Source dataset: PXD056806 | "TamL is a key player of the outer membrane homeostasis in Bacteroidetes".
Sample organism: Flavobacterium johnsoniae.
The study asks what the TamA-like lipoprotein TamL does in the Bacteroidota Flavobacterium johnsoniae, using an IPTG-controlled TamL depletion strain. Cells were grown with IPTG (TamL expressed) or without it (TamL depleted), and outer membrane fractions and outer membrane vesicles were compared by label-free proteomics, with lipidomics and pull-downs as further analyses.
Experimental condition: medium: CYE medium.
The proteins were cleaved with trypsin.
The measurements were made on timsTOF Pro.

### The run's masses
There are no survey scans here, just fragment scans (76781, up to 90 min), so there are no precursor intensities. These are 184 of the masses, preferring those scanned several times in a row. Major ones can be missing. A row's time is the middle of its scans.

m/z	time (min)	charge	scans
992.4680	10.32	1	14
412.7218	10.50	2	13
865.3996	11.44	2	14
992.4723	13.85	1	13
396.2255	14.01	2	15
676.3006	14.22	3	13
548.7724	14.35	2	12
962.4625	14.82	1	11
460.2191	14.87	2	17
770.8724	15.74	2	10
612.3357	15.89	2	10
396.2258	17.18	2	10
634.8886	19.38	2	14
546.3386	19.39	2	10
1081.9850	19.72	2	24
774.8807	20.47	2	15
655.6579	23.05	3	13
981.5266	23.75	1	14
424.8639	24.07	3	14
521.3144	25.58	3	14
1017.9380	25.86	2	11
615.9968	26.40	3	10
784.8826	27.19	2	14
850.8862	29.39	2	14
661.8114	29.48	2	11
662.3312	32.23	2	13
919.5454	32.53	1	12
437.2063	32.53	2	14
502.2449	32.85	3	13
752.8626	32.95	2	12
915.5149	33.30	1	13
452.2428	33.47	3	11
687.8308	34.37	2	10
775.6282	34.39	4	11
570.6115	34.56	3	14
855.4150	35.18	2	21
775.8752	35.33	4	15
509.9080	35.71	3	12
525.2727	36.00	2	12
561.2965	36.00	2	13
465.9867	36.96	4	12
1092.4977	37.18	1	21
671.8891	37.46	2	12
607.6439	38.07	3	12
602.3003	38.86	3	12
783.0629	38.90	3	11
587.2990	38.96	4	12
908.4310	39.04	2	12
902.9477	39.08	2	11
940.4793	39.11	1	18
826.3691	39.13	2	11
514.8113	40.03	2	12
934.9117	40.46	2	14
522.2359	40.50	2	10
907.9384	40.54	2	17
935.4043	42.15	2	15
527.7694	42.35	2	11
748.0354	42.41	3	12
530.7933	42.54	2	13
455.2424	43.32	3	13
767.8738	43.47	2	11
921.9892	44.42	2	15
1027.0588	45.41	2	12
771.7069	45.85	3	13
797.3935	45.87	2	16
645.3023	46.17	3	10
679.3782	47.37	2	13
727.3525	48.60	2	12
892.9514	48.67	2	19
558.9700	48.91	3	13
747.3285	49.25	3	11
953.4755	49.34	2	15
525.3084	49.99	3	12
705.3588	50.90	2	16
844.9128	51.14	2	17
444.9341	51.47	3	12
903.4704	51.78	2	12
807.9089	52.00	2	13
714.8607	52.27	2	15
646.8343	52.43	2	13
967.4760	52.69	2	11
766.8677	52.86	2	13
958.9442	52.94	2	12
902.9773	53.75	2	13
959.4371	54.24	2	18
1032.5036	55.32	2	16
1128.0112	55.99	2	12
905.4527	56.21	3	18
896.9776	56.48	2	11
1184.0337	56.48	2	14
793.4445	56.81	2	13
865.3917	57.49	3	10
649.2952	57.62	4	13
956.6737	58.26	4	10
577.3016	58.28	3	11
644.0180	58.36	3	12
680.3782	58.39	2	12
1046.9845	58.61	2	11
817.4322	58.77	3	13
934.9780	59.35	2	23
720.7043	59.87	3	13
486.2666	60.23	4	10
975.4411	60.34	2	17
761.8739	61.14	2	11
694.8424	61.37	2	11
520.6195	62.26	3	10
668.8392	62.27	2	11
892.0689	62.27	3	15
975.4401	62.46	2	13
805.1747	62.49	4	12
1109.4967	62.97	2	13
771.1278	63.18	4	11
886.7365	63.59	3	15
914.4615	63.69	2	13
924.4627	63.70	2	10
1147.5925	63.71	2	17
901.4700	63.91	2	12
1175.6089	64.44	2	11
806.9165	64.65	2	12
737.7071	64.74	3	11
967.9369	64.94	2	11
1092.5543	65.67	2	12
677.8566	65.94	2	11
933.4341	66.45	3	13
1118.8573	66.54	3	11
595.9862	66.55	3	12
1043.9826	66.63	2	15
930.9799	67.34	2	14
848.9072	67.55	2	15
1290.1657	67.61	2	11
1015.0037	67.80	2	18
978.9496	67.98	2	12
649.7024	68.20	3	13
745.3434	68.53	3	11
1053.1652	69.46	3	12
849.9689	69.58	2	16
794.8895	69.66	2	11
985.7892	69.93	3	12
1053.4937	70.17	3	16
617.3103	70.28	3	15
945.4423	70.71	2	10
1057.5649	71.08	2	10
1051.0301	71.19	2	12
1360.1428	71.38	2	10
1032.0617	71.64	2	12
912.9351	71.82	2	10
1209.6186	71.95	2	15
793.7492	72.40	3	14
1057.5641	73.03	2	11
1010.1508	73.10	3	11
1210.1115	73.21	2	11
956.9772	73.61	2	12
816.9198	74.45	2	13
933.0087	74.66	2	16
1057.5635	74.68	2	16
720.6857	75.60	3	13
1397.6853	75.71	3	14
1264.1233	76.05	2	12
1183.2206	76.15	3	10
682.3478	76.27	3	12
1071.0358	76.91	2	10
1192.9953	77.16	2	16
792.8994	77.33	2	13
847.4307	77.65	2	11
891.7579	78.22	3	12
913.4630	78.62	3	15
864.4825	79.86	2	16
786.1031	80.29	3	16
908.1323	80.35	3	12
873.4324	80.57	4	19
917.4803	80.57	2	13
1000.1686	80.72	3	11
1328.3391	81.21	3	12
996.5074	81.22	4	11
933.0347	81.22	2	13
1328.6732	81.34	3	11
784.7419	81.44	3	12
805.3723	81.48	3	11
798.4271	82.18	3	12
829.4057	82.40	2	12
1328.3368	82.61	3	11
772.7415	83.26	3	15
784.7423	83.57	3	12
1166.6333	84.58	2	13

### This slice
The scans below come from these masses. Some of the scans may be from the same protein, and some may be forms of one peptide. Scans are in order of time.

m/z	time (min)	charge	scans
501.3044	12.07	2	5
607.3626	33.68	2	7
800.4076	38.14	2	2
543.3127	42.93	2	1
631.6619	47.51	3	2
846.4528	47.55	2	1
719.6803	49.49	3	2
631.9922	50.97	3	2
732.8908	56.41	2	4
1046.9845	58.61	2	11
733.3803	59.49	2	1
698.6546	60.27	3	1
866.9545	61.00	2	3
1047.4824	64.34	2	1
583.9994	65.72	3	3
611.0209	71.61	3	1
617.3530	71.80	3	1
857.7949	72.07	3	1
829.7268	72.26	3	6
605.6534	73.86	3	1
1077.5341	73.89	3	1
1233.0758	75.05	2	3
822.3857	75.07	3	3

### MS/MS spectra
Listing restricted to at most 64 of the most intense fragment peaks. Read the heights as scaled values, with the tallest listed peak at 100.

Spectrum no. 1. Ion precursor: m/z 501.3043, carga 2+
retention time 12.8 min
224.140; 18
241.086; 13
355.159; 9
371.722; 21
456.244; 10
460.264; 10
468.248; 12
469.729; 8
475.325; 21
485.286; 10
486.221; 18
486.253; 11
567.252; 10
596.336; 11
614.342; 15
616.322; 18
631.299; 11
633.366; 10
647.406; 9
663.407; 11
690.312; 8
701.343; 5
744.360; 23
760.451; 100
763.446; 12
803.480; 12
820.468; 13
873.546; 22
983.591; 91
Peak assignments:
475.33 → y4
663.41 → y6
760.45 → y7
873.55 → y8
371.72 → y7-18^2+
224.14 → b2-18
486.25 → internal PSTSI
Peptide call: QIPSTSIKK
Estimated confidence: 99%

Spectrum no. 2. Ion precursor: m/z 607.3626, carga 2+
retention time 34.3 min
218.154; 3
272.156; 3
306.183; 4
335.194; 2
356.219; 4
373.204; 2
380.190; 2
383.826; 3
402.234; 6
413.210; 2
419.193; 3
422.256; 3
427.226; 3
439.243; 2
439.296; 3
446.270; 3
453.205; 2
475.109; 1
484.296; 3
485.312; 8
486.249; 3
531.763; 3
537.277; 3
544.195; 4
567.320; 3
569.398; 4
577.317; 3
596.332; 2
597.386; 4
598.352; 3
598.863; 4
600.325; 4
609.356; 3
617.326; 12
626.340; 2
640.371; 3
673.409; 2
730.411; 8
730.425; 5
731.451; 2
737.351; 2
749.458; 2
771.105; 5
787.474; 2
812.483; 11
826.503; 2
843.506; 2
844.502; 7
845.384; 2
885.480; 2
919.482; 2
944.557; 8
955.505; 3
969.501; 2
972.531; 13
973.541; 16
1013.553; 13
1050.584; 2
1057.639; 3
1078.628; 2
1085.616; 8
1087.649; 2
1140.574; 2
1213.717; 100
Peak assignments:
218.15 → y2
402.23 → y4
617.33 → y6
730.41 → y7
843.51 → y8
422.26 → y8^2+
972.53 → y9
1085.62 → y10
597.39 → b5
812.48 → b7
955.51 → y9-17
446.27 → b8-18^2+
1050.58 → b10-17
598.35 → p-18^2+
1213.72 → p
356.22 → internal IEL
Peptide call: KIELITNPSAK
Estimated confidence: 99%

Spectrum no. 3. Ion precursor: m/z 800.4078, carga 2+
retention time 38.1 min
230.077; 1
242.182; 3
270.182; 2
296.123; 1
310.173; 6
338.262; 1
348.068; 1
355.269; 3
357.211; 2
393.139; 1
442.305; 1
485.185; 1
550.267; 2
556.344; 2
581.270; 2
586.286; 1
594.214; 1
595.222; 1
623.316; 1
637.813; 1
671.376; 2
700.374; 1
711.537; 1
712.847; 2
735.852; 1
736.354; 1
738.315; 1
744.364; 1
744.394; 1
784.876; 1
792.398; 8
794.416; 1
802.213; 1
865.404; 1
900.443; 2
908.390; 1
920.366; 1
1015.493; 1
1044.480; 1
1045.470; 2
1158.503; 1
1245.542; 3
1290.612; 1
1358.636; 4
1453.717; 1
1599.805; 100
Peak assignments:
310.17 → y2
700.37 → y5
1044.48 → y8
1158.50 → y9
1245.54 → y10
1358.64 → y11
242.18 → b2
355.27 → b3
442.31 → b4
556.34 → b5
671.38 → b6
900.44 → b8
1290.61 → b11
1453.72 → b12
1599.81 → p
Peptide call: LKISNDNDNYLYK
Estimated confidence: 99%

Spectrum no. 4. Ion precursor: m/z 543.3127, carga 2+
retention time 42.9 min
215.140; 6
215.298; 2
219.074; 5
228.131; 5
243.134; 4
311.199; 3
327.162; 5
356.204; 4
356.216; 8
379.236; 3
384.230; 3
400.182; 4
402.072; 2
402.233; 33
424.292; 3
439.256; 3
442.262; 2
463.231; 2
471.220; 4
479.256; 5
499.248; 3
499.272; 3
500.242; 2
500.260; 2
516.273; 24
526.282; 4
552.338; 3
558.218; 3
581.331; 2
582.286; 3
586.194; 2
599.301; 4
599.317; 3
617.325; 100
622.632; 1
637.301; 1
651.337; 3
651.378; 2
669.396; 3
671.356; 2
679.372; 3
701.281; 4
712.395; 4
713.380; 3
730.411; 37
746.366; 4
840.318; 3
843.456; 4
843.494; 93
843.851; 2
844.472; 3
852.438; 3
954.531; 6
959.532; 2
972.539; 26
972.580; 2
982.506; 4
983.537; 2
Compared with scan 2, this peptide measures about 128.10 Da lighter. The peaks in common include scan 2's y4, y6, y7, y8 and y9.
Peak assignments:
402.23 → y4
516.27 → y5
617.33 → y6
730.41 → y7
843.49 → y8
972.54 → y9
243.13 → b2
356.22 → b3
384.23 → y4-18
499.25 → y5-17
599.32 → y6-18
712.40 → y7-18
713.38 → y7-17
954.53 → y9-18
552.34 → b5-18
215.14 → a2
400.18 → internal TNPS
Peptide call: IELITNPSAK
Estimated confidence: 99%

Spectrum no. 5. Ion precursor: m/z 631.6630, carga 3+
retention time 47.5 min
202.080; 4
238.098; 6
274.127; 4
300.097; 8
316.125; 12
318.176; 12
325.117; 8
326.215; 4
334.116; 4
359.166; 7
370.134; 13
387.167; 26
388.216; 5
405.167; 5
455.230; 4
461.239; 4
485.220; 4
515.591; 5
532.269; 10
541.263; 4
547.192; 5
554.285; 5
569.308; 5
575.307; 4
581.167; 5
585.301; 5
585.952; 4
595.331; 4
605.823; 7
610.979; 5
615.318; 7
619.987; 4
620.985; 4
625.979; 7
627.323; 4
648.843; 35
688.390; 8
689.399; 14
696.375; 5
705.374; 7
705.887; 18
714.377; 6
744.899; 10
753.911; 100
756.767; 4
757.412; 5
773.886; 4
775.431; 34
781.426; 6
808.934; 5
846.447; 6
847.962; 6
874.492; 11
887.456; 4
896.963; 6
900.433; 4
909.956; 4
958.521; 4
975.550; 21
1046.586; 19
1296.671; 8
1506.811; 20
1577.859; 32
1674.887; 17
Peak assignments:
318.18 → y3
575.31 → y5
688.39 → y6
775.43 → y7
388.22 → y7^2+
874.49 → y8
975.55 → y9
1046.59 → y10
1296.67 → y12
648.84 → y12^2+
705.37 → y13^2+
1506.81 → y14
753.91 → y14^2+
1577.86 → y15
846.45 → y16^2+
202.08 → b2
316.13 → b3
387.17 → b4
757.41 → y7-18
958.52 → y9-17
696.38 → y13-18^2+
744.90 → y14-18^2+
1674.89 → y16-17
370.13 → b4-17
900.43 → b9-18
359.17 → a4
625.98 → p-17^3+
461.24 → internal PISY
Peptide call: SNNAPISYATVSLKENGK
Estimated confidence: 99%

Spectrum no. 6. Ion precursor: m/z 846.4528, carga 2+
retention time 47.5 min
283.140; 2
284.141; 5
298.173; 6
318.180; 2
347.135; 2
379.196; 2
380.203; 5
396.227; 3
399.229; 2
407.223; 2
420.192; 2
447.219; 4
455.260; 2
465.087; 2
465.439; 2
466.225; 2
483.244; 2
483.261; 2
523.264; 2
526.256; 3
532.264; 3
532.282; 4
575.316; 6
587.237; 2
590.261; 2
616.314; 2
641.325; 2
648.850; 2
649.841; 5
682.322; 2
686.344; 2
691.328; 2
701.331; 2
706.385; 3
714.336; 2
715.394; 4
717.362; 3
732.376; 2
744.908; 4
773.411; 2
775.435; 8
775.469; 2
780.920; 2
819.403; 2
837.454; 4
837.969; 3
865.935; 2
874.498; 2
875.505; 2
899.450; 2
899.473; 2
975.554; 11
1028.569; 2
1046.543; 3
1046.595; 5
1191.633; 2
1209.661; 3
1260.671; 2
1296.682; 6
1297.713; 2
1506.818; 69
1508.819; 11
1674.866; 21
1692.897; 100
Compared with scan 5, the neutral mass is about 201.08 Da lighter. The peaks in common include scan 5's y5, y7, y8, y9, y10, y12, y12^2+ and y14.
Peak assignments:
318.18 → y3
447.22 → y4
575.32 → y5
775.44 → y7
874.50 → y8
975.55 → y9
1046.60 → y10
1209.66 → y11
1296.68 → y12
648.85 → y12^2+
1506.82 → y14
283.14 → b3
396.23 → b4
483.26 → b5
717.36 → b7
773.41 → b15^2+
1028.57 → y10-18
1191.63 → y11-18
744.91 → y14-18^2+
780.92 → y15-17^2+
379.20 → b4-17
466.23 → b5-17
899.47 → b9-18
837.45 → p-18^2+
532.28 → internal PISYA
Peptide call: NAPISYATVSLKENGK
Estimated confidence: 99%

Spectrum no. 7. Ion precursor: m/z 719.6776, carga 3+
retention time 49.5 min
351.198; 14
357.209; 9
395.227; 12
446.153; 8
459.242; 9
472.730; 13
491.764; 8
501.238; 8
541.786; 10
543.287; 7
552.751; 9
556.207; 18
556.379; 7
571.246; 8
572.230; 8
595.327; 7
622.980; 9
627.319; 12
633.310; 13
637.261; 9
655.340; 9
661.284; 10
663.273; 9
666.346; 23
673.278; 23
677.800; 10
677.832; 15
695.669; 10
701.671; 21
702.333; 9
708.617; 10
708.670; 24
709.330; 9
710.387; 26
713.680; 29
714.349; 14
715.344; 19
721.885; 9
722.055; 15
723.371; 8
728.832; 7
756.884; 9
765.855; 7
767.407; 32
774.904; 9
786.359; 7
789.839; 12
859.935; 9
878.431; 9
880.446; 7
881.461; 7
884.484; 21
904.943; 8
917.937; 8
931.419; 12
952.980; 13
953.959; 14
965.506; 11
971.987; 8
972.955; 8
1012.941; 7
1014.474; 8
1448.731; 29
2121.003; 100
Peak assignments:
395.23 → y3
714.35 → y6
637.26 → y11^2+
1014.47 → y19^2+
884.48 → b9
571.25 → y10-18^2+
677.80 → y12-18^2+
710.39 → b7-18
767.41 → b8-18
541.79 → b11-17^2+
713.68 → p-18^3+
357.21 → internal VVTG
446.15 → internal NTDD
Peptide call: ENGKVVTGVNTDDNGDFTFK
Estimated confidence: 60%

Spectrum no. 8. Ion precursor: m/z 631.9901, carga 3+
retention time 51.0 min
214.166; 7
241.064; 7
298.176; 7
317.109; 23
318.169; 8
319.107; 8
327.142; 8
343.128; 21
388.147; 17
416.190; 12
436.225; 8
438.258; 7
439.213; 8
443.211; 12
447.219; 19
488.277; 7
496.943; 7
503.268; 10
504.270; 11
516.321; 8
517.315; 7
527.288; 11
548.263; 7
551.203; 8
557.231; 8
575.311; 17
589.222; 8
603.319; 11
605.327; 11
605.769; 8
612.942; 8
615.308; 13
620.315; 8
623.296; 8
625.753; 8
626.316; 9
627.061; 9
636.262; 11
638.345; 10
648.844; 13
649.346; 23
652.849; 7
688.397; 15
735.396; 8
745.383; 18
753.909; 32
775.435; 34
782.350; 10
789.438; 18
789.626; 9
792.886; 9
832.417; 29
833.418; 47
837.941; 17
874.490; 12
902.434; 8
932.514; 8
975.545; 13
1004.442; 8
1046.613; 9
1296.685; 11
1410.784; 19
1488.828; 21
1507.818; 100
Relative to scan 5, the neutral mass is about 0.98 Da heavier. The peaks in common include that scan's y5, y6, y7, y8, y9, y12, y12^2+ and y14^2+. Shifted by that mass: scan 5's b3 to 317.11, b4 to 388.15.
Peak assignments:
447.22 → y4
575.31 → y5
688.40 → y6
775.44 → y7
874.49 → y8
975.55 → y9
488.28 → y9^2+
605.33 → y11^2+
1296.69 → y12
648.84 → y12^2+
753.91 → y14^2+
789.44 → y15^2+
317.11 → b3
388.15 → b4
1488.83 → y14-18
837.94 → y16-17^2+
626.32 → p-17^3+
298.18 → internal PIS
Peptide call: SN[Deamidated]NAPISYATVSLKENGK
Estimated confidence: 60%
Alternative assignments: SNN[Deamidated]APISYATVSLKENGK (prob. 40%)

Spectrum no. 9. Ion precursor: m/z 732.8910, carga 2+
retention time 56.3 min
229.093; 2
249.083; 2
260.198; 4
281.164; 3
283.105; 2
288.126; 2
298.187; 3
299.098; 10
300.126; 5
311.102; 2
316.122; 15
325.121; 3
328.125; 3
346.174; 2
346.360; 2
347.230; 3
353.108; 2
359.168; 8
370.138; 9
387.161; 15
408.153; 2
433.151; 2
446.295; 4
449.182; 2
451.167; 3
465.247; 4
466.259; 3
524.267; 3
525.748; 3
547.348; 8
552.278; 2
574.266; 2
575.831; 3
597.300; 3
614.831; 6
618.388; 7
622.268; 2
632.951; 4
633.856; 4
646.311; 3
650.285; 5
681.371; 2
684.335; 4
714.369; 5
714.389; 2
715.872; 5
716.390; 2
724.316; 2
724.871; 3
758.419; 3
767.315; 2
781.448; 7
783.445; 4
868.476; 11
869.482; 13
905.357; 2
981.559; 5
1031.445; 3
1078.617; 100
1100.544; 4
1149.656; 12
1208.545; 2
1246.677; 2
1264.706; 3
Peak assignments:
260.20 → y2
347.23 → y3
446.30 → y4
547.35 → y5
618.39 → y6
781.45 → y7
868.48 → y8
981.56 → y9
1078.62 → y10
1149.66 → y11
316.12 → b3
387.16 → b4
597.30 → b6
684.34 → b7
1246.68 → y12-17
299.10 → b3-17
370.14 → b4-17
1100.54 → b11-18
288.13 → a3
359.17 → a4
229.09 → internal NN
869.48 → y8 isotope
Peptide call: SNNAPISYATVSIK
Estimated confidence: 50%
Alternative assignments: SNNAPISYATVSLK (prob. 50%)

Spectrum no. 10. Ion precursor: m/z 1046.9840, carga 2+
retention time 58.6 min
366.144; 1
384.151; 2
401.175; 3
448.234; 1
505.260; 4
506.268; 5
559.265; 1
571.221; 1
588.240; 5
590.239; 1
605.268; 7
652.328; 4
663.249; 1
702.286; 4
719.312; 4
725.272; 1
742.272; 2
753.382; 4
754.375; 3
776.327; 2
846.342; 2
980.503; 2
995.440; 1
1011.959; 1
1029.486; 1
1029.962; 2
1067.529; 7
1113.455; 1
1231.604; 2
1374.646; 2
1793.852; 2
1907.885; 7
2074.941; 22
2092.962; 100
Peak assignments:
448.23 → y4
505.26 → y5
652.33 → y6
753.38 → y7
980.50 → y10
1067.53 → y11
1374.65 → y14
1793.85 → y18
1907.89 → y19
401.18 → b4
605.27 → b6
719.31 → b7
776.33 → b8
1113.46 → b11
384.15 → b4-17
588.24 → b6-17
702.29 → b7-17
846.34 → b9-17
2092.96 → p
Peptide call: NANTGFNGSYSGGITFGETAK
Estimated confidence: 99%

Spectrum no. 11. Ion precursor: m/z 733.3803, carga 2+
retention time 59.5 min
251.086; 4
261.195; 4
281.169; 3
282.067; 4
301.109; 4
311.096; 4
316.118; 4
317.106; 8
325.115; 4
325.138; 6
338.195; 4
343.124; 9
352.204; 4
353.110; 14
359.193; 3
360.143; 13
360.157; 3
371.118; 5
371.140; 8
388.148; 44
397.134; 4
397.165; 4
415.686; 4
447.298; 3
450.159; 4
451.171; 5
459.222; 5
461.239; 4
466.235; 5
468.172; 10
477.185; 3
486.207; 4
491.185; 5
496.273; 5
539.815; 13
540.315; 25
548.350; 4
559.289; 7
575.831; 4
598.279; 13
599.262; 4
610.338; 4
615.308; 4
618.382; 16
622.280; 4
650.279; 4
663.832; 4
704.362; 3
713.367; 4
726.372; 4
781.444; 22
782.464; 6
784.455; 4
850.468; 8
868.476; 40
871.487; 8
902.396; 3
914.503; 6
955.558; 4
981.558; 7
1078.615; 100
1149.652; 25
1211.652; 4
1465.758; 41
Peak assignments:
618.38 → y6
781.44 → y7
868.48 → y8
981.56 → y9
1078.62 → y10
539.82 → y10^2+
1149.65 → y11
317.11 → b3
388.15 → b4
598.28 → b6
850.47 → y8-18
371.12 → b4-17
468.17 → b5-17
902.40 → b9-17
1465.76 → p
359.19 → internal ATVS
461.24 → internal PISY
Peptide call: SN[Deamidated]NAPISYATVSIK
Estimated confidence: 40%
Alternative assignments: SN[Deamidated]NAPISYATVSLK (prob. 40%)

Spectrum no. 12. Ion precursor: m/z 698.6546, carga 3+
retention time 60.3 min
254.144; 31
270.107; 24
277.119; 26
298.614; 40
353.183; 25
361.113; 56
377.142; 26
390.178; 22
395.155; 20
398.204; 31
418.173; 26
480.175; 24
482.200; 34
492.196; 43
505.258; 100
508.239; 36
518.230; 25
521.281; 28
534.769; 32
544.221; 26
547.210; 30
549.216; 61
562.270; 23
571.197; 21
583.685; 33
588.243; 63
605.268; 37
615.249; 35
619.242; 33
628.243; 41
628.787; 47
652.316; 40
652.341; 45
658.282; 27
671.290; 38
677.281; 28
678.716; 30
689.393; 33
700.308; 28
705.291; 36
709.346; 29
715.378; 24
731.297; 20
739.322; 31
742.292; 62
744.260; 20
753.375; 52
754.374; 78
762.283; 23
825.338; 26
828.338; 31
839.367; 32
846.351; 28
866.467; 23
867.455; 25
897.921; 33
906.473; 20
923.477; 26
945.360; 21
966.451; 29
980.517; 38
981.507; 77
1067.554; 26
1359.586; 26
Compared with scan 10, this peptide measures about 0.99 Da heavier. The peaks in common include that scan's b6, y5, y6, y7 and y10.
Peak assignments:
505.26 → y5
652.34 → y6
753.38 → y7
866.47 → y8
923.48 → y9
980.52 → y10
1067.55 → y11
897.92 → y18^2+
605.27 → b6
906.47 → y9-17
588.24 → b6-17
846.35 → b9-18
Peptide call: NANTGFN[Deamidated]GSYSGGITFGETAK
Estimated confidence: 80%

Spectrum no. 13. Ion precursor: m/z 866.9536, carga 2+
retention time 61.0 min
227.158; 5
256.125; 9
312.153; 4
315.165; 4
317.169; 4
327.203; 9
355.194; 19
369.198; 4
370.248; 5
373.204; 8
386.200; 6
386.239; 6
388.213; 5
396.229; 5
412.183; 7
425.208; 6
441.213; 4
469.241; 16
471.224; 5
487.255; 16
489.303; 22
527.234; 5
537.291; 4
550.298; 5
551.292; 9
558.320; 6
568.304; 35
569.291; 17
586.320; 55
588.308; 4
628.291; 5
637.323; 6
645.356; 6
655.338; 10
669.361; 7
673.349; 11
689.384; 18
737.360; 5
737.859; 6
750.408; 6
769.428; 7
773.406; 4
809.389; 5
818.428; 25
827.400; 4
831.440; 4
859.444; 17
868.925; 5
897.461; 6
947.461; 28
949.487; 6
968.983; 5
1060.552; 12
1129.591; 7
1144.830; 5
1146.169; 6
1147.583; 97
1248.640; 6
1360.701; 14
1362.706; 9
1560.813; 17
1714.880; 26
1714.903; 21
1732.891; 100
Peak assignments:
489.30 → y4
689.38 → y6
818.43 → y7
947.46 → y8
1060.55 → y9
1147.58 → y10
1360.70 → y12
1560.81 → y14
373.20 → b4
487.26 → b5
586.32 → b6
673.35 → b7
370.25 → y3-18
1129.59 → y10-18
256.13 → b3-18
355.19 → b4-18
469.24 → b5-18
568.30 → b6-18
569.29 → b6-17
655.34 → b7-18
897.46 → b9-18
558.32 → a6
645.36 → a7
1732.89 → p
315.17 → internal TVN
Peptide call: TATVNVSLEEEATQLK
Estimated confidence: 99%

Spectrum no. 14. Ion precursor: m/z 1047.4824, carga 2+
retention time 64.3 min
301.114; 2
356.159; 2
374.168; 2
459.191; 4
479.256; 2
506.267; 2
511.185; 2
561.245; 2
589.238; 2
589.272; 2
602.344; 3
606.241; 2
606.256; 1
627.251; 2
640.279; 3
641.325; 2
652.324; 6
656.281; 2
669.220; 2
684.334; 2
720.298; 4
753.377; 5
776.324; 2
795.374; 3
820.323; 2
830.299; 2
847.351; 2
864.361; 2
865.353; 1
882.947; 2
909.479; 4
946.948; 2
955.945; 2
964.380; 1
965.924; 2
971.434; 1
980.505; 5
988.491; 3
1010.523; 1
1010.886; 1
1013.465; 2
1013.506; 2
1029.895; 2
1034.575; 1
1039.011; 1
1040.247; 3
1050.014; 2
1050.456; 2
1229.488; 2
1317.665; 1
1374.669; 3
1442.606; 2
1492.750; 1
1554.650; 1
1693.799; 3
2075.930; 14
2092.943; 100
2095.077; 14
Against scan 10, the neutral mass is about 1.00 Da heavier. Recurring here: scan 10's y6, y7, y10 and y14. Shifted by that mass: scan 10's b6 to 606.26, b7 to 720.30.
Peak assignments:
652.32 → y6
753.38 → y7
980.51 → y10
1374.67 → y14
301.11 → b3
459.19 → b5
606.26 → b6
720.30 → b7
864.36 → b9
1442.61 → b15
Peptide call: NAN[Deamidated]TGFNGSYSGGITFGETAK
Estimated confidence: 60%
Alternative assignments: N[Deamidated]ANTGFNGSYSGGITFGETAK (prob. 25%)

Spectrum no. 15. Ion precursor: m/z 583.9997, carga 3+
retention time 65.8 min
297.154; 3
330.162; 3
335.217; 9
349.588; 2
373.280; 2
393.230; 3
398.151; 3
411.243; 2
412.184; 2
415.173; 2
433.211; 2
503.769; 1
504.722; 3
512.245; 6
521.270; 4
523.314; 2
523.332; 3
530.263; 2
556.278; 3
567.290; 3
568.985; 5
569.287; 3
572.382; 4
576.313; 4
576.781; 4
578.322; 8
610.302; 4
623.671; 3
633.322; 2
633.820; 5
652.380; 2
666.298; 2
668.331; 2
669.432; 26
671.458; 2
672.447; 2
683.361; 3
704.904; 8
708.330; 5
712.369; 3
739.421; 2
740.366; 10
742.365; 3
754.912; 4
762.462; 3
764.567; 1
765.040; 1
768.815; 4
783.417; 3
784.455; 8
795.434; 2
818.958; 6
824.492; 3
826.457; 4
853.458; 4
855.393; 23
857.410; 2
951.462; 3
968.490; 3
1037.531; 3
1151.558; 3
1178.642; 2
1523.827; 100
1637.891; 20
Peak assignments:
373.28 → y3
572.38 → y5
669.43 → y6
335.22 → y6^2+
784.46 → y7
704.90 → y13^2+
1523.83 → y14
818.96 → y15^2+
652.38 → b6
739.42 → b7
853.46 → b8
1178.64 → y11-17
578.32 → p-17^3+
412.18 → internal DPAQ
Peptide call: LIDGRPSNIDPAQLLK
Estimated confidence: 99%

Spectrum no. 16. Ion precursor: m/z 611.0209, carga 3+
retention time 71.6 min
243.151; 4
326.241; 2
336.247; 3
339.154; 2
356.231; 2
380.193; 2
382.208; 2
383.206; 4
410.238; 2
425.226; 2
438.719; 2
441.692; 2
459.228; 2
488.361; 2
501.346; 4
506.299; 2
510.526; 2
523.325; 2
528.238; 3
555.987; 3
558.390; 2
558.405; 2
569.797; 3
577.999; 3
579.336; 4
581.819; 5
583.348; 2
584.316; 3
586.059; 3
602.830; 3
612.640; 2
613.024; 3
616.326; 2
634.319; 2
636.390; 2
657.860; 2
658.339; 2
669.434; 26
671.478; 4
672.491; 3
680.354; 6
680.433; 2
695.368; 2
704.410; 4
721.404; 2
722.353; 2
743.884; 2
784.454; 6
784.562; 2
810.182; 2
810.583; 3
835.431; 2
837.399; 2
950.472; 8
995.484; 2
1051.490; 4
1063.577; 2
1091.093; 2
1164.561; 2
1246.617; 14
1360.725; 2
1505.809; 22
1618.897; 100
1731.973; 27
Peak assignments:
501.35 → y4
669.43 → y6
784.45 → y7
506.30 → y9^2+
1505.81 → y14
1618.90 → y15
1731.97 → y16
578.00 → y16^3+
326.24 → b3
636.39 → b6
581.82 → b11^2+
523.33 → internal PAQLL
Peptide call: VLID[Dehydrated]GRPSNIDPAQLLK
Estimated confidence: 65%
Alternative assignments: VLIDGRPS[Dehydrated]NIDPAQLLK (prob. 25%)

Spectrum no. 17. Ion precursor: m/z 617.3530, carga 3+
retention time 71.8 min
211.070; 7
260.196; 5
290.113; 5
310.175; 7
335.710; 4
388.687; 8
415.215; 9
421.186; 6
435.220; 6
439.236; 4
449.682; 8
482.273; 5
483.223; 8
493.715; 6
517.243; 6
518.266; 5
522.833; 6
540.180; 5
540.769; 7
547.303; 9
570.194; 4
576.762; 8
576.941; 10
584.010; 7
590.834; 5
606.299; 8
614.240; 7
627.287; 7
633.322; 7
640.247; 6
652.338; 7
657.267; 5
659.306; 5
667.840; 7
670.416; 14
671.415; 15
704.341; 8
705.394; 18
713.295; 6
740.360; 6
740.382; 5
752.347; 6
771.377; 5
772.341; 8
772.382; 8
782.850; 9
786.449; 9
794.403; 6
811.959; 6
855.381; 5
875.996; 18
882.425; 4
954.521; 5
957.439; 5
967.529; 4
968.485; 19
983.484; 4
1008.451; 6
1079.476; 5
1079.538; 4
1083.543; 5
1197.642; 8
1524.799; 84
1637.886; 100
Peak assignments:
260.20 → y2
670.42 → y6
335.71 → y6^2+
705.39 → y13^2+
1524.80 → y14
1637.89 → y15
876.00 → y16^2+
Peptide call: VLIDGRPSNIDPAQ[Deamidated]LLK
Estimated confidence: 65%

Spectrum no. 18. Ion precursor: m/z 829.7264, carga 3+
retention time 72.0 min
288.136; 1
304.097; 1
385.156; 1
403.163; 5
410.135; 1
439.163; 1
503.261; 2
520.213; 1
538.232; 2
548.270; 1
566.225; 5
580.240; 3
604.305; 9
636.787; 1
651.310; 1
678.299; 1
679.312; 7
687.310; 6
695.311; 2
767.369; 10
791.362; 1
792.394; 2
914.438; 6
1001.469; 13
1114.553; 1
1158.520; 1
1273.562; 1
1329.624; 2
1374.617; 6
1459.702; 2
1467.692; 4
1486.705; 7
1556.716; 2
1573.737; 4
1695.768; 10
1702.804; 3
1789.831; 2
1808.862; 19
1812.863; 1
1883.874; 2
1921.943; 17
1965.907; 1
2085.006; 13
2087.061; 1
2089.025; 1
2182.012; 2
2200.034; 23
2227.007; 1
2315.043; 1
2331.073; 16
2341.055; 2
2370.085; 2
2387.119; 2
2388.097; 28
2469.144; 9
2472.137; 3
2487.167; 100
Peak assignments:
503.26 → y4
604.31 → y5
767.37 → y6
914.44 → y7
1001.47 → y8
1114.55 → y9
1329.62 → y11
791.36 → y13^2+
1695.77 → y14
1808.86 → y15
1921.94 → y16
2085.01 → y17
2200.03 → y18
2331.07 → y19
2388.10 → y20
288.14 → b3
403.16 → b4
566.23 → b5
679.31 → b6
792.39 → b7
1158.52 → b10
636.79 → b11^2+
687.31 → b12^2+
1486.71 → b13
1573.74 → b14
1883.87 → b16
2227.01 → b19
2341.06 → b20
2182.01 → y18-18
2370.09 → y20-18
385.16 → b4-18
678.30 → b12-18^2+
1556.72 → b14-17
1702.80 → b15-18
538.23 → a5
2487.17 → p
304.10 → internal GMD
410.14 → internal MDY
Peptide call: VGMDYLINDHNTLSFYTNQNK
Estimated confidence: 99%

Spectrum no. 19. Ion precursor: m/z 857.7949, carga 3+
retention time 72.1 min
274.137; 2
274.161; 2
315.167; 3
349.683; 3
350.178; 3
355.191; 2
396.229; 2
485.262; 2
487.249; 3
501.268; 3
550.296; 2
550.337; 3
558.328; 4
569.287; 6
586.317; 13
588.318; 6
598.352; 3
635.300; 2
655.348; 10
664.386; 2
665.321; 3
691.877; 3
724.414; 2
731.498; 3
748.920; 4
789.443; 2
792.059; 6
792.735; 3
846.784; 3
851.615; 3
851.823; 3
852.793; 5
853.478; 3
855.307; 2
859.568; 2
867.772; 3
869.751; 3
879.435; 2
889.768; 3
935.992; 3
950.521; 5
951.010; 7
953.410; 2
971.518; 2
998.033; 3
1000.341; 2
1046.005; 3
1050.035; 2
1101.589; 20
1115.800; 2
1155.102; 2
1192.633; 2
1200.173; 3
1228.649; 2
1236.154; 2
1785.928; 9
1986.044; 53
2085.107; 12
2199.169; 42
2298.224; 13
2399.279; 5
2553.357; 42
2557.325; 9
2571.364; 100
Against scan 13, this peptide measures about 838.47 Da heavier. The peaks in common include that scan's b5 and b6. Moved by the same mass: that scan's y8 to 1785.93 (y16 here), y10 to 1986.04 (y18 here), y12 to 2199.17 (y20 here), y14 to 2399.28 (y22 here).
Peak assignments:
664.39 → y12^2+
1785.93 → y16
1986.04 → y18
2085.11 → y19
2199.17 → y20
2298.22 → y21
2399.28 → y22
274.14 → b3
487.25 → b5
586.32 → b6
935.99 → b18^2+
569.29 → b6-17
2571.36 → p
315.17 → internal TVN
Peptide call: TATVNVSLEEEATQLKGVNIVAER
Estimated confidence: 90%

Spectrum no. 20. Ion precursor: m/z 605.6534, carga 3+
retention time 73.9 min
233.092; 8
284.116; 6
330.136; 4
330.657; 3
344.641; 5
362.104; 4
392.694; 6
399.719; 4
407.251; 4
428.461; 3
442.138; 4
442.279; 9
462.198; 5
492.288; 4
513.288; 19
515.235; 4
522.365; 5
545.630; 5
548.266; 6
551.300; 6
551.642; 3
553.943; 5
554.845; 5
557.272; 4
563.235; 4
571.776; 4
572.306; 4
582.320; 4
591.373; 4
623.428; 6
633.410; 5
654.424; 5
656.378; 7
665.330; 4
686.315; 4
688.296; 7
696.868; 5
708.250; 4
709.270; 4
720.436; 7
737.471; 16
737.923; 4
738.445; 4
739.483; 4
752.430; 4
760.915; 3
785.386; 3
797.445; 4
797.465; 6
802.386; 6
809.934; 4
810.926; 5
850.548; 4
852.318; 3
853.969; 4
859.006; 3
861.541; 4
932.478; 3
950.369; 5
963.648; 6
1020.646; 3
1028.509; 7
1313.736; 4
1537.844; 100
Peak assignments:
623.43 → y5
737.47 → y6
850.55 → y7
963.65 → y8
1020.65 → y9
656.38 → y12^2+
1537.84 → y14
513.29 → y14^3+
551.30 → y15^3+
852.32 → b8
720.44 → y6-17
760.92 → y14-17^2+
Peptide call: YNPEGM[Oxidation]SGIINIILHK
Estimated confidence: 90%

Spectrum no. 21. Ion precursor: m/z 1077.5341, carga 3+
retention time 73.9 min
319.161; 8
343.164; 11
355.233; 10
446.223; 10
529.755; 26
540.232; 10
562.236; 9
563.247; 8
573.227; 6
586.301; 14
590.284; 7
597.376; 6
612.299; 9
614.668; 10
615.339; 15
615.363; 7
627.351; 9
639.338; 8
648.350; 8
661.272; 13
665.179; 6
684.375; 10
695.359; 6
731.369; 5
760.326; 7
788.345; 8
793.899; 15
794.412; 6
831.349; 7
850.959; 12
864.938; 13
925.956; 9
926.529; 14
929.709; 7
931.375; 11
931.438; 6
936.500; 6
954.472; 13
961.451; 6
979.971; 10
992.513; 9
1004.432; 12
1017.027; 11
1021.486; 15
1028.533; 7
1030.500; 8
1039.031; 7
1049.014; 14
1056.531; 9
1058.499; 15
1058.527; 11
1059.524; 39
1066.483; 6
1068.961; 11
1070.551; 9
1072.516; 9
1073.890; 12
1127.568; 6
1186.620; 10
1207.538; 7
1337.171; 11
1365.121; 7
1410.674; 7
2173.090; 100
Peak assignments:
319.16 → y3
562.24 → y5
961.45 → y9
1058.50 → y10
529.76 → y10^2+
586.30 → y11^2+
597.38 → b6
926.53 → b9
793.90 → b17^2+
1030.50 → b21^2+
2173.09 → b22
695.36 → b7-17
648.35 → b14-18^2+
684.38 → b15-17^2+
1021.49 → b21-18^2+
612.30 → internal PSVNVD
Peptide call: VVNVGKDLTTAGASASDIMNN[Deamidated]IPSVNVDQDGK
Estimated confidence: 55%
Alternative assignments: VVNVGKDLTTAGASASDIMN[Deamidated]NIPSVNVDQDGK (prob. 35%)

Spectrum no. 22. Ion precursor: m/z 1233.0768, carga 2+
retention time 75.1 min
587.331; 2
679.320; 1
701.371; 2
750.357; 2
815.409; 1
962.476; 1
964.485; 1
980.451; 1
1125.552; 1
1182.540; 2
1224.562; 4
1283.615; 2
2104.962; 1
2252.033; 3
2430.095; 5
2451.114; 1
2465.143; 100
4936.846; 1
Peak assignments:
587.33 → y5
701.37 → y6
815.41 → y7
962.48 → y8
1125.55 → y9
1283.62 → y11
2104.96 → y19
2252.03 → y20
679.32 → b6
750.36 → b7
1182.54 → b11
1224.56 → p-17^2+
2465.14 → p
Peptide call: VNFFGNAGNNFGTYFNNGNIQR
Estimated confidence: 90%

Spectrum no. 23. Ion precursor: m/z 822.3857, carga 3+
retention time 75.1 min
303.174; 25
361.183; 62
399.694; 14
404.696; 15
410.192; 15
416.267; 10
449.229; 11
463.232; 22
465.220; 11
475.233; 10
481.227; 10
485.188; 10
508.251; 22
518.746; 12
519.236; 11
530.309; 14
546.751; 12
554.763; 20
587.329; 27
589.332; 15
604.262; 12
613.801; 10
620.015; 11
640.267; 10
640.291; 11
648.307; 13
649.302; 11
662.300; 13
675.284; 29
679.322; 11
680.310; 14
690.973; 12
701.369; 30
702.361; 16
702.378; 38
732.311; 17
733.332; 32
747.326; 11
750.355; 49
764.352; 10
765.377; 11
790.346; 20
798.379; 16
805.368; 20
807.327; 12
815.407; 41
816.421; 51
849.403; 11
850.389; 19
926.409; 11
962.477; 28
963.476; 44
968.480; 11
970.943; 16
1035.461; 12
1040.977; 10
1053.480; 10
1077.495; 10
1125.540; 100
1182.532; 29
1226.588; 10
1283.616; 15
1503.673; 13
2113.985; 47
Same neutral mass as scan 22, at another charge and at about the same time. Shared peaks include scan 22's b7, b11, y5, y6, y7, y8, y9 and y11.
Peak assignments:
303.17 → y2
416.27 → y3
530.31 → y4
587.33 → y5
701.37 → y6
815.41 → y7
962.48 → y8
1125.54 → y9
1226.59 → y10
613.80 → y10^2+
1283.62 → y11
361.18 → b3
508.25 → b4
679.32 → b6
750.36 → b7
1035.46 → b10
1182.53 → b11
1503.67 → b14
798.38 → y7-17
399.69 → y7-17^2+
554.76 → y9-17^2+
764.35 → y13-17^2+
849.40 → y15-18^2+
970.94 → y18-17^2+
662.30 → b6-17
733.33 → b7-17
790.35 → b8-17
Peptide call: VNFFGNAGNNFGTYFNNGNIQR
Estimated confidence: 99%

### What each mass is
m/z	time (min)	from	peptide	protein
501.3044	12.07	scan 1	QIPSTSIKK	TonB-dependent receptor, plug (A5FND7)
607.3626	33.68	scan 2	KIELITNPSAK	TonB-dependent receptor, plug (A5FND7)
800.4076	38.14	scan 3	LKISNDNDNYLYK	TonB-dependent receptor, plug (A5FND7)
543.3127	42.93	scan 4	IELITNPSAK	TonB-dependent receptor, plug (A5FND7)
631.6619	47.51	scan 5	SNNAPISYATVSLKENGK	TonB-dependent receptor, plug (A5FND7)
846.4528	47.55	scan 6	NAPISYATVSLKENGK	TonB-dependent receptor, plug (A5FND7)
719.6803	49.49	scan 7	ENGKVVTGVNTDDNGDFTFK (uncertain)	TonB-dependent receptor, plug (A5FND7), if the peptide is right
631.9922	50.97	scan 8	SN[Deamidated]NAPISYATVSLKENGK (site uncertain)	TonB-dependent receptor, plug (A5FND7)
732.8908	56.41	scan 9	SNNAPISYATVSIK (I or L uncertain)	TonB-dependent receptor, plug (A5FND7)
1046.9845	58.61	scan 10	NANTGFNGSYSGGITFGETAK	TonB-dependent receptor, plug (A5FND7)
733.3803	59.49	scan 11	SN[Deamidated]NAPISYATVSIK (I or L uncertain)	TonB-dependent receptor, plug (A5FND7)
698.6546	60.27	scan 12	NANTGFN[Deamidated]GSYSGGITFGETAK (uncertain)	TonB-dependent receptor, plug (A5FND7), if the peptide is right
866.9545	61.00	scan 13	TATVNVSLEEEATQLK	TonB-dependent receptor, plug (A5FND7)
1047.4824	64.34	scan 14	NAN[Deamidated]TGFNGSYSGGITFGETAK (site uncertain)	TonB-dependent receptor, plug (A5FND7)
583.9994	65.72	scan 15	LIDGRPSNIDPAQLLK	TonB-dependent receptor, plug (A5FND7)
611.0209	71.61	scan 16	VLID[Dehydrated]GRPSNIDPAQLLK (site uncertain)	TonB-dependent receptor, plug (A5FND7)
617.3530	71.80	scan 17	VLIDGRPSNIDPAQ[Deamidated]LLK (uncertain)	TonB-dependent receptor, plug (A5FND7), if the peptide is right
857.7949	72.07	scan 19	TATVNVSLEEEATQLKGVNIVAER	TonB-dependent receptor, plug (A5FND7)
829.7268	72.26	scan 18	VGMDYLINDHNTLSFYTNQNK	TonB-dependent receptor, plug (A5FND7)
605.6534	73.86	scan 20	YNPEGM[Oxidation]SGIINIILHK	TonB-dependent receptor, plug (A5FND7)
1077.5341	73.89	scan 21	VVNVGKDLTTAGASASDIMNN[Deamidated]IPSVNVDQDGK (site uncertain)	TonB-dependent receptor, plug (A5FND7)
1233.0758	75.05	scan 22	VNFFGNAGNNFGTYFNNGNIQR	TonB-dependent receptor, plug (A5FND7)
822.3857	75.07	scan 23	VNFFGNAGNNFGTYFNNGNIQR	TonB-dependent receptor, plug (A5FND7)

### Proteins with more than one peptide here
- Scans 1, 2, 3, 4, 5, 6, 8, 9, 10, 11, 13, 14, 15, 16, 18, 19, 20, 21, 22 and 23: 16 peptides of TonB-dependent receptor, plug (Fjoh_0252, A5FND7). These scans cover residues 33-50, 97-120, 131-162, 173-245, 259-280 and 289-322 of its 805 residues. Scans 7, 12 and 17 may belong here too.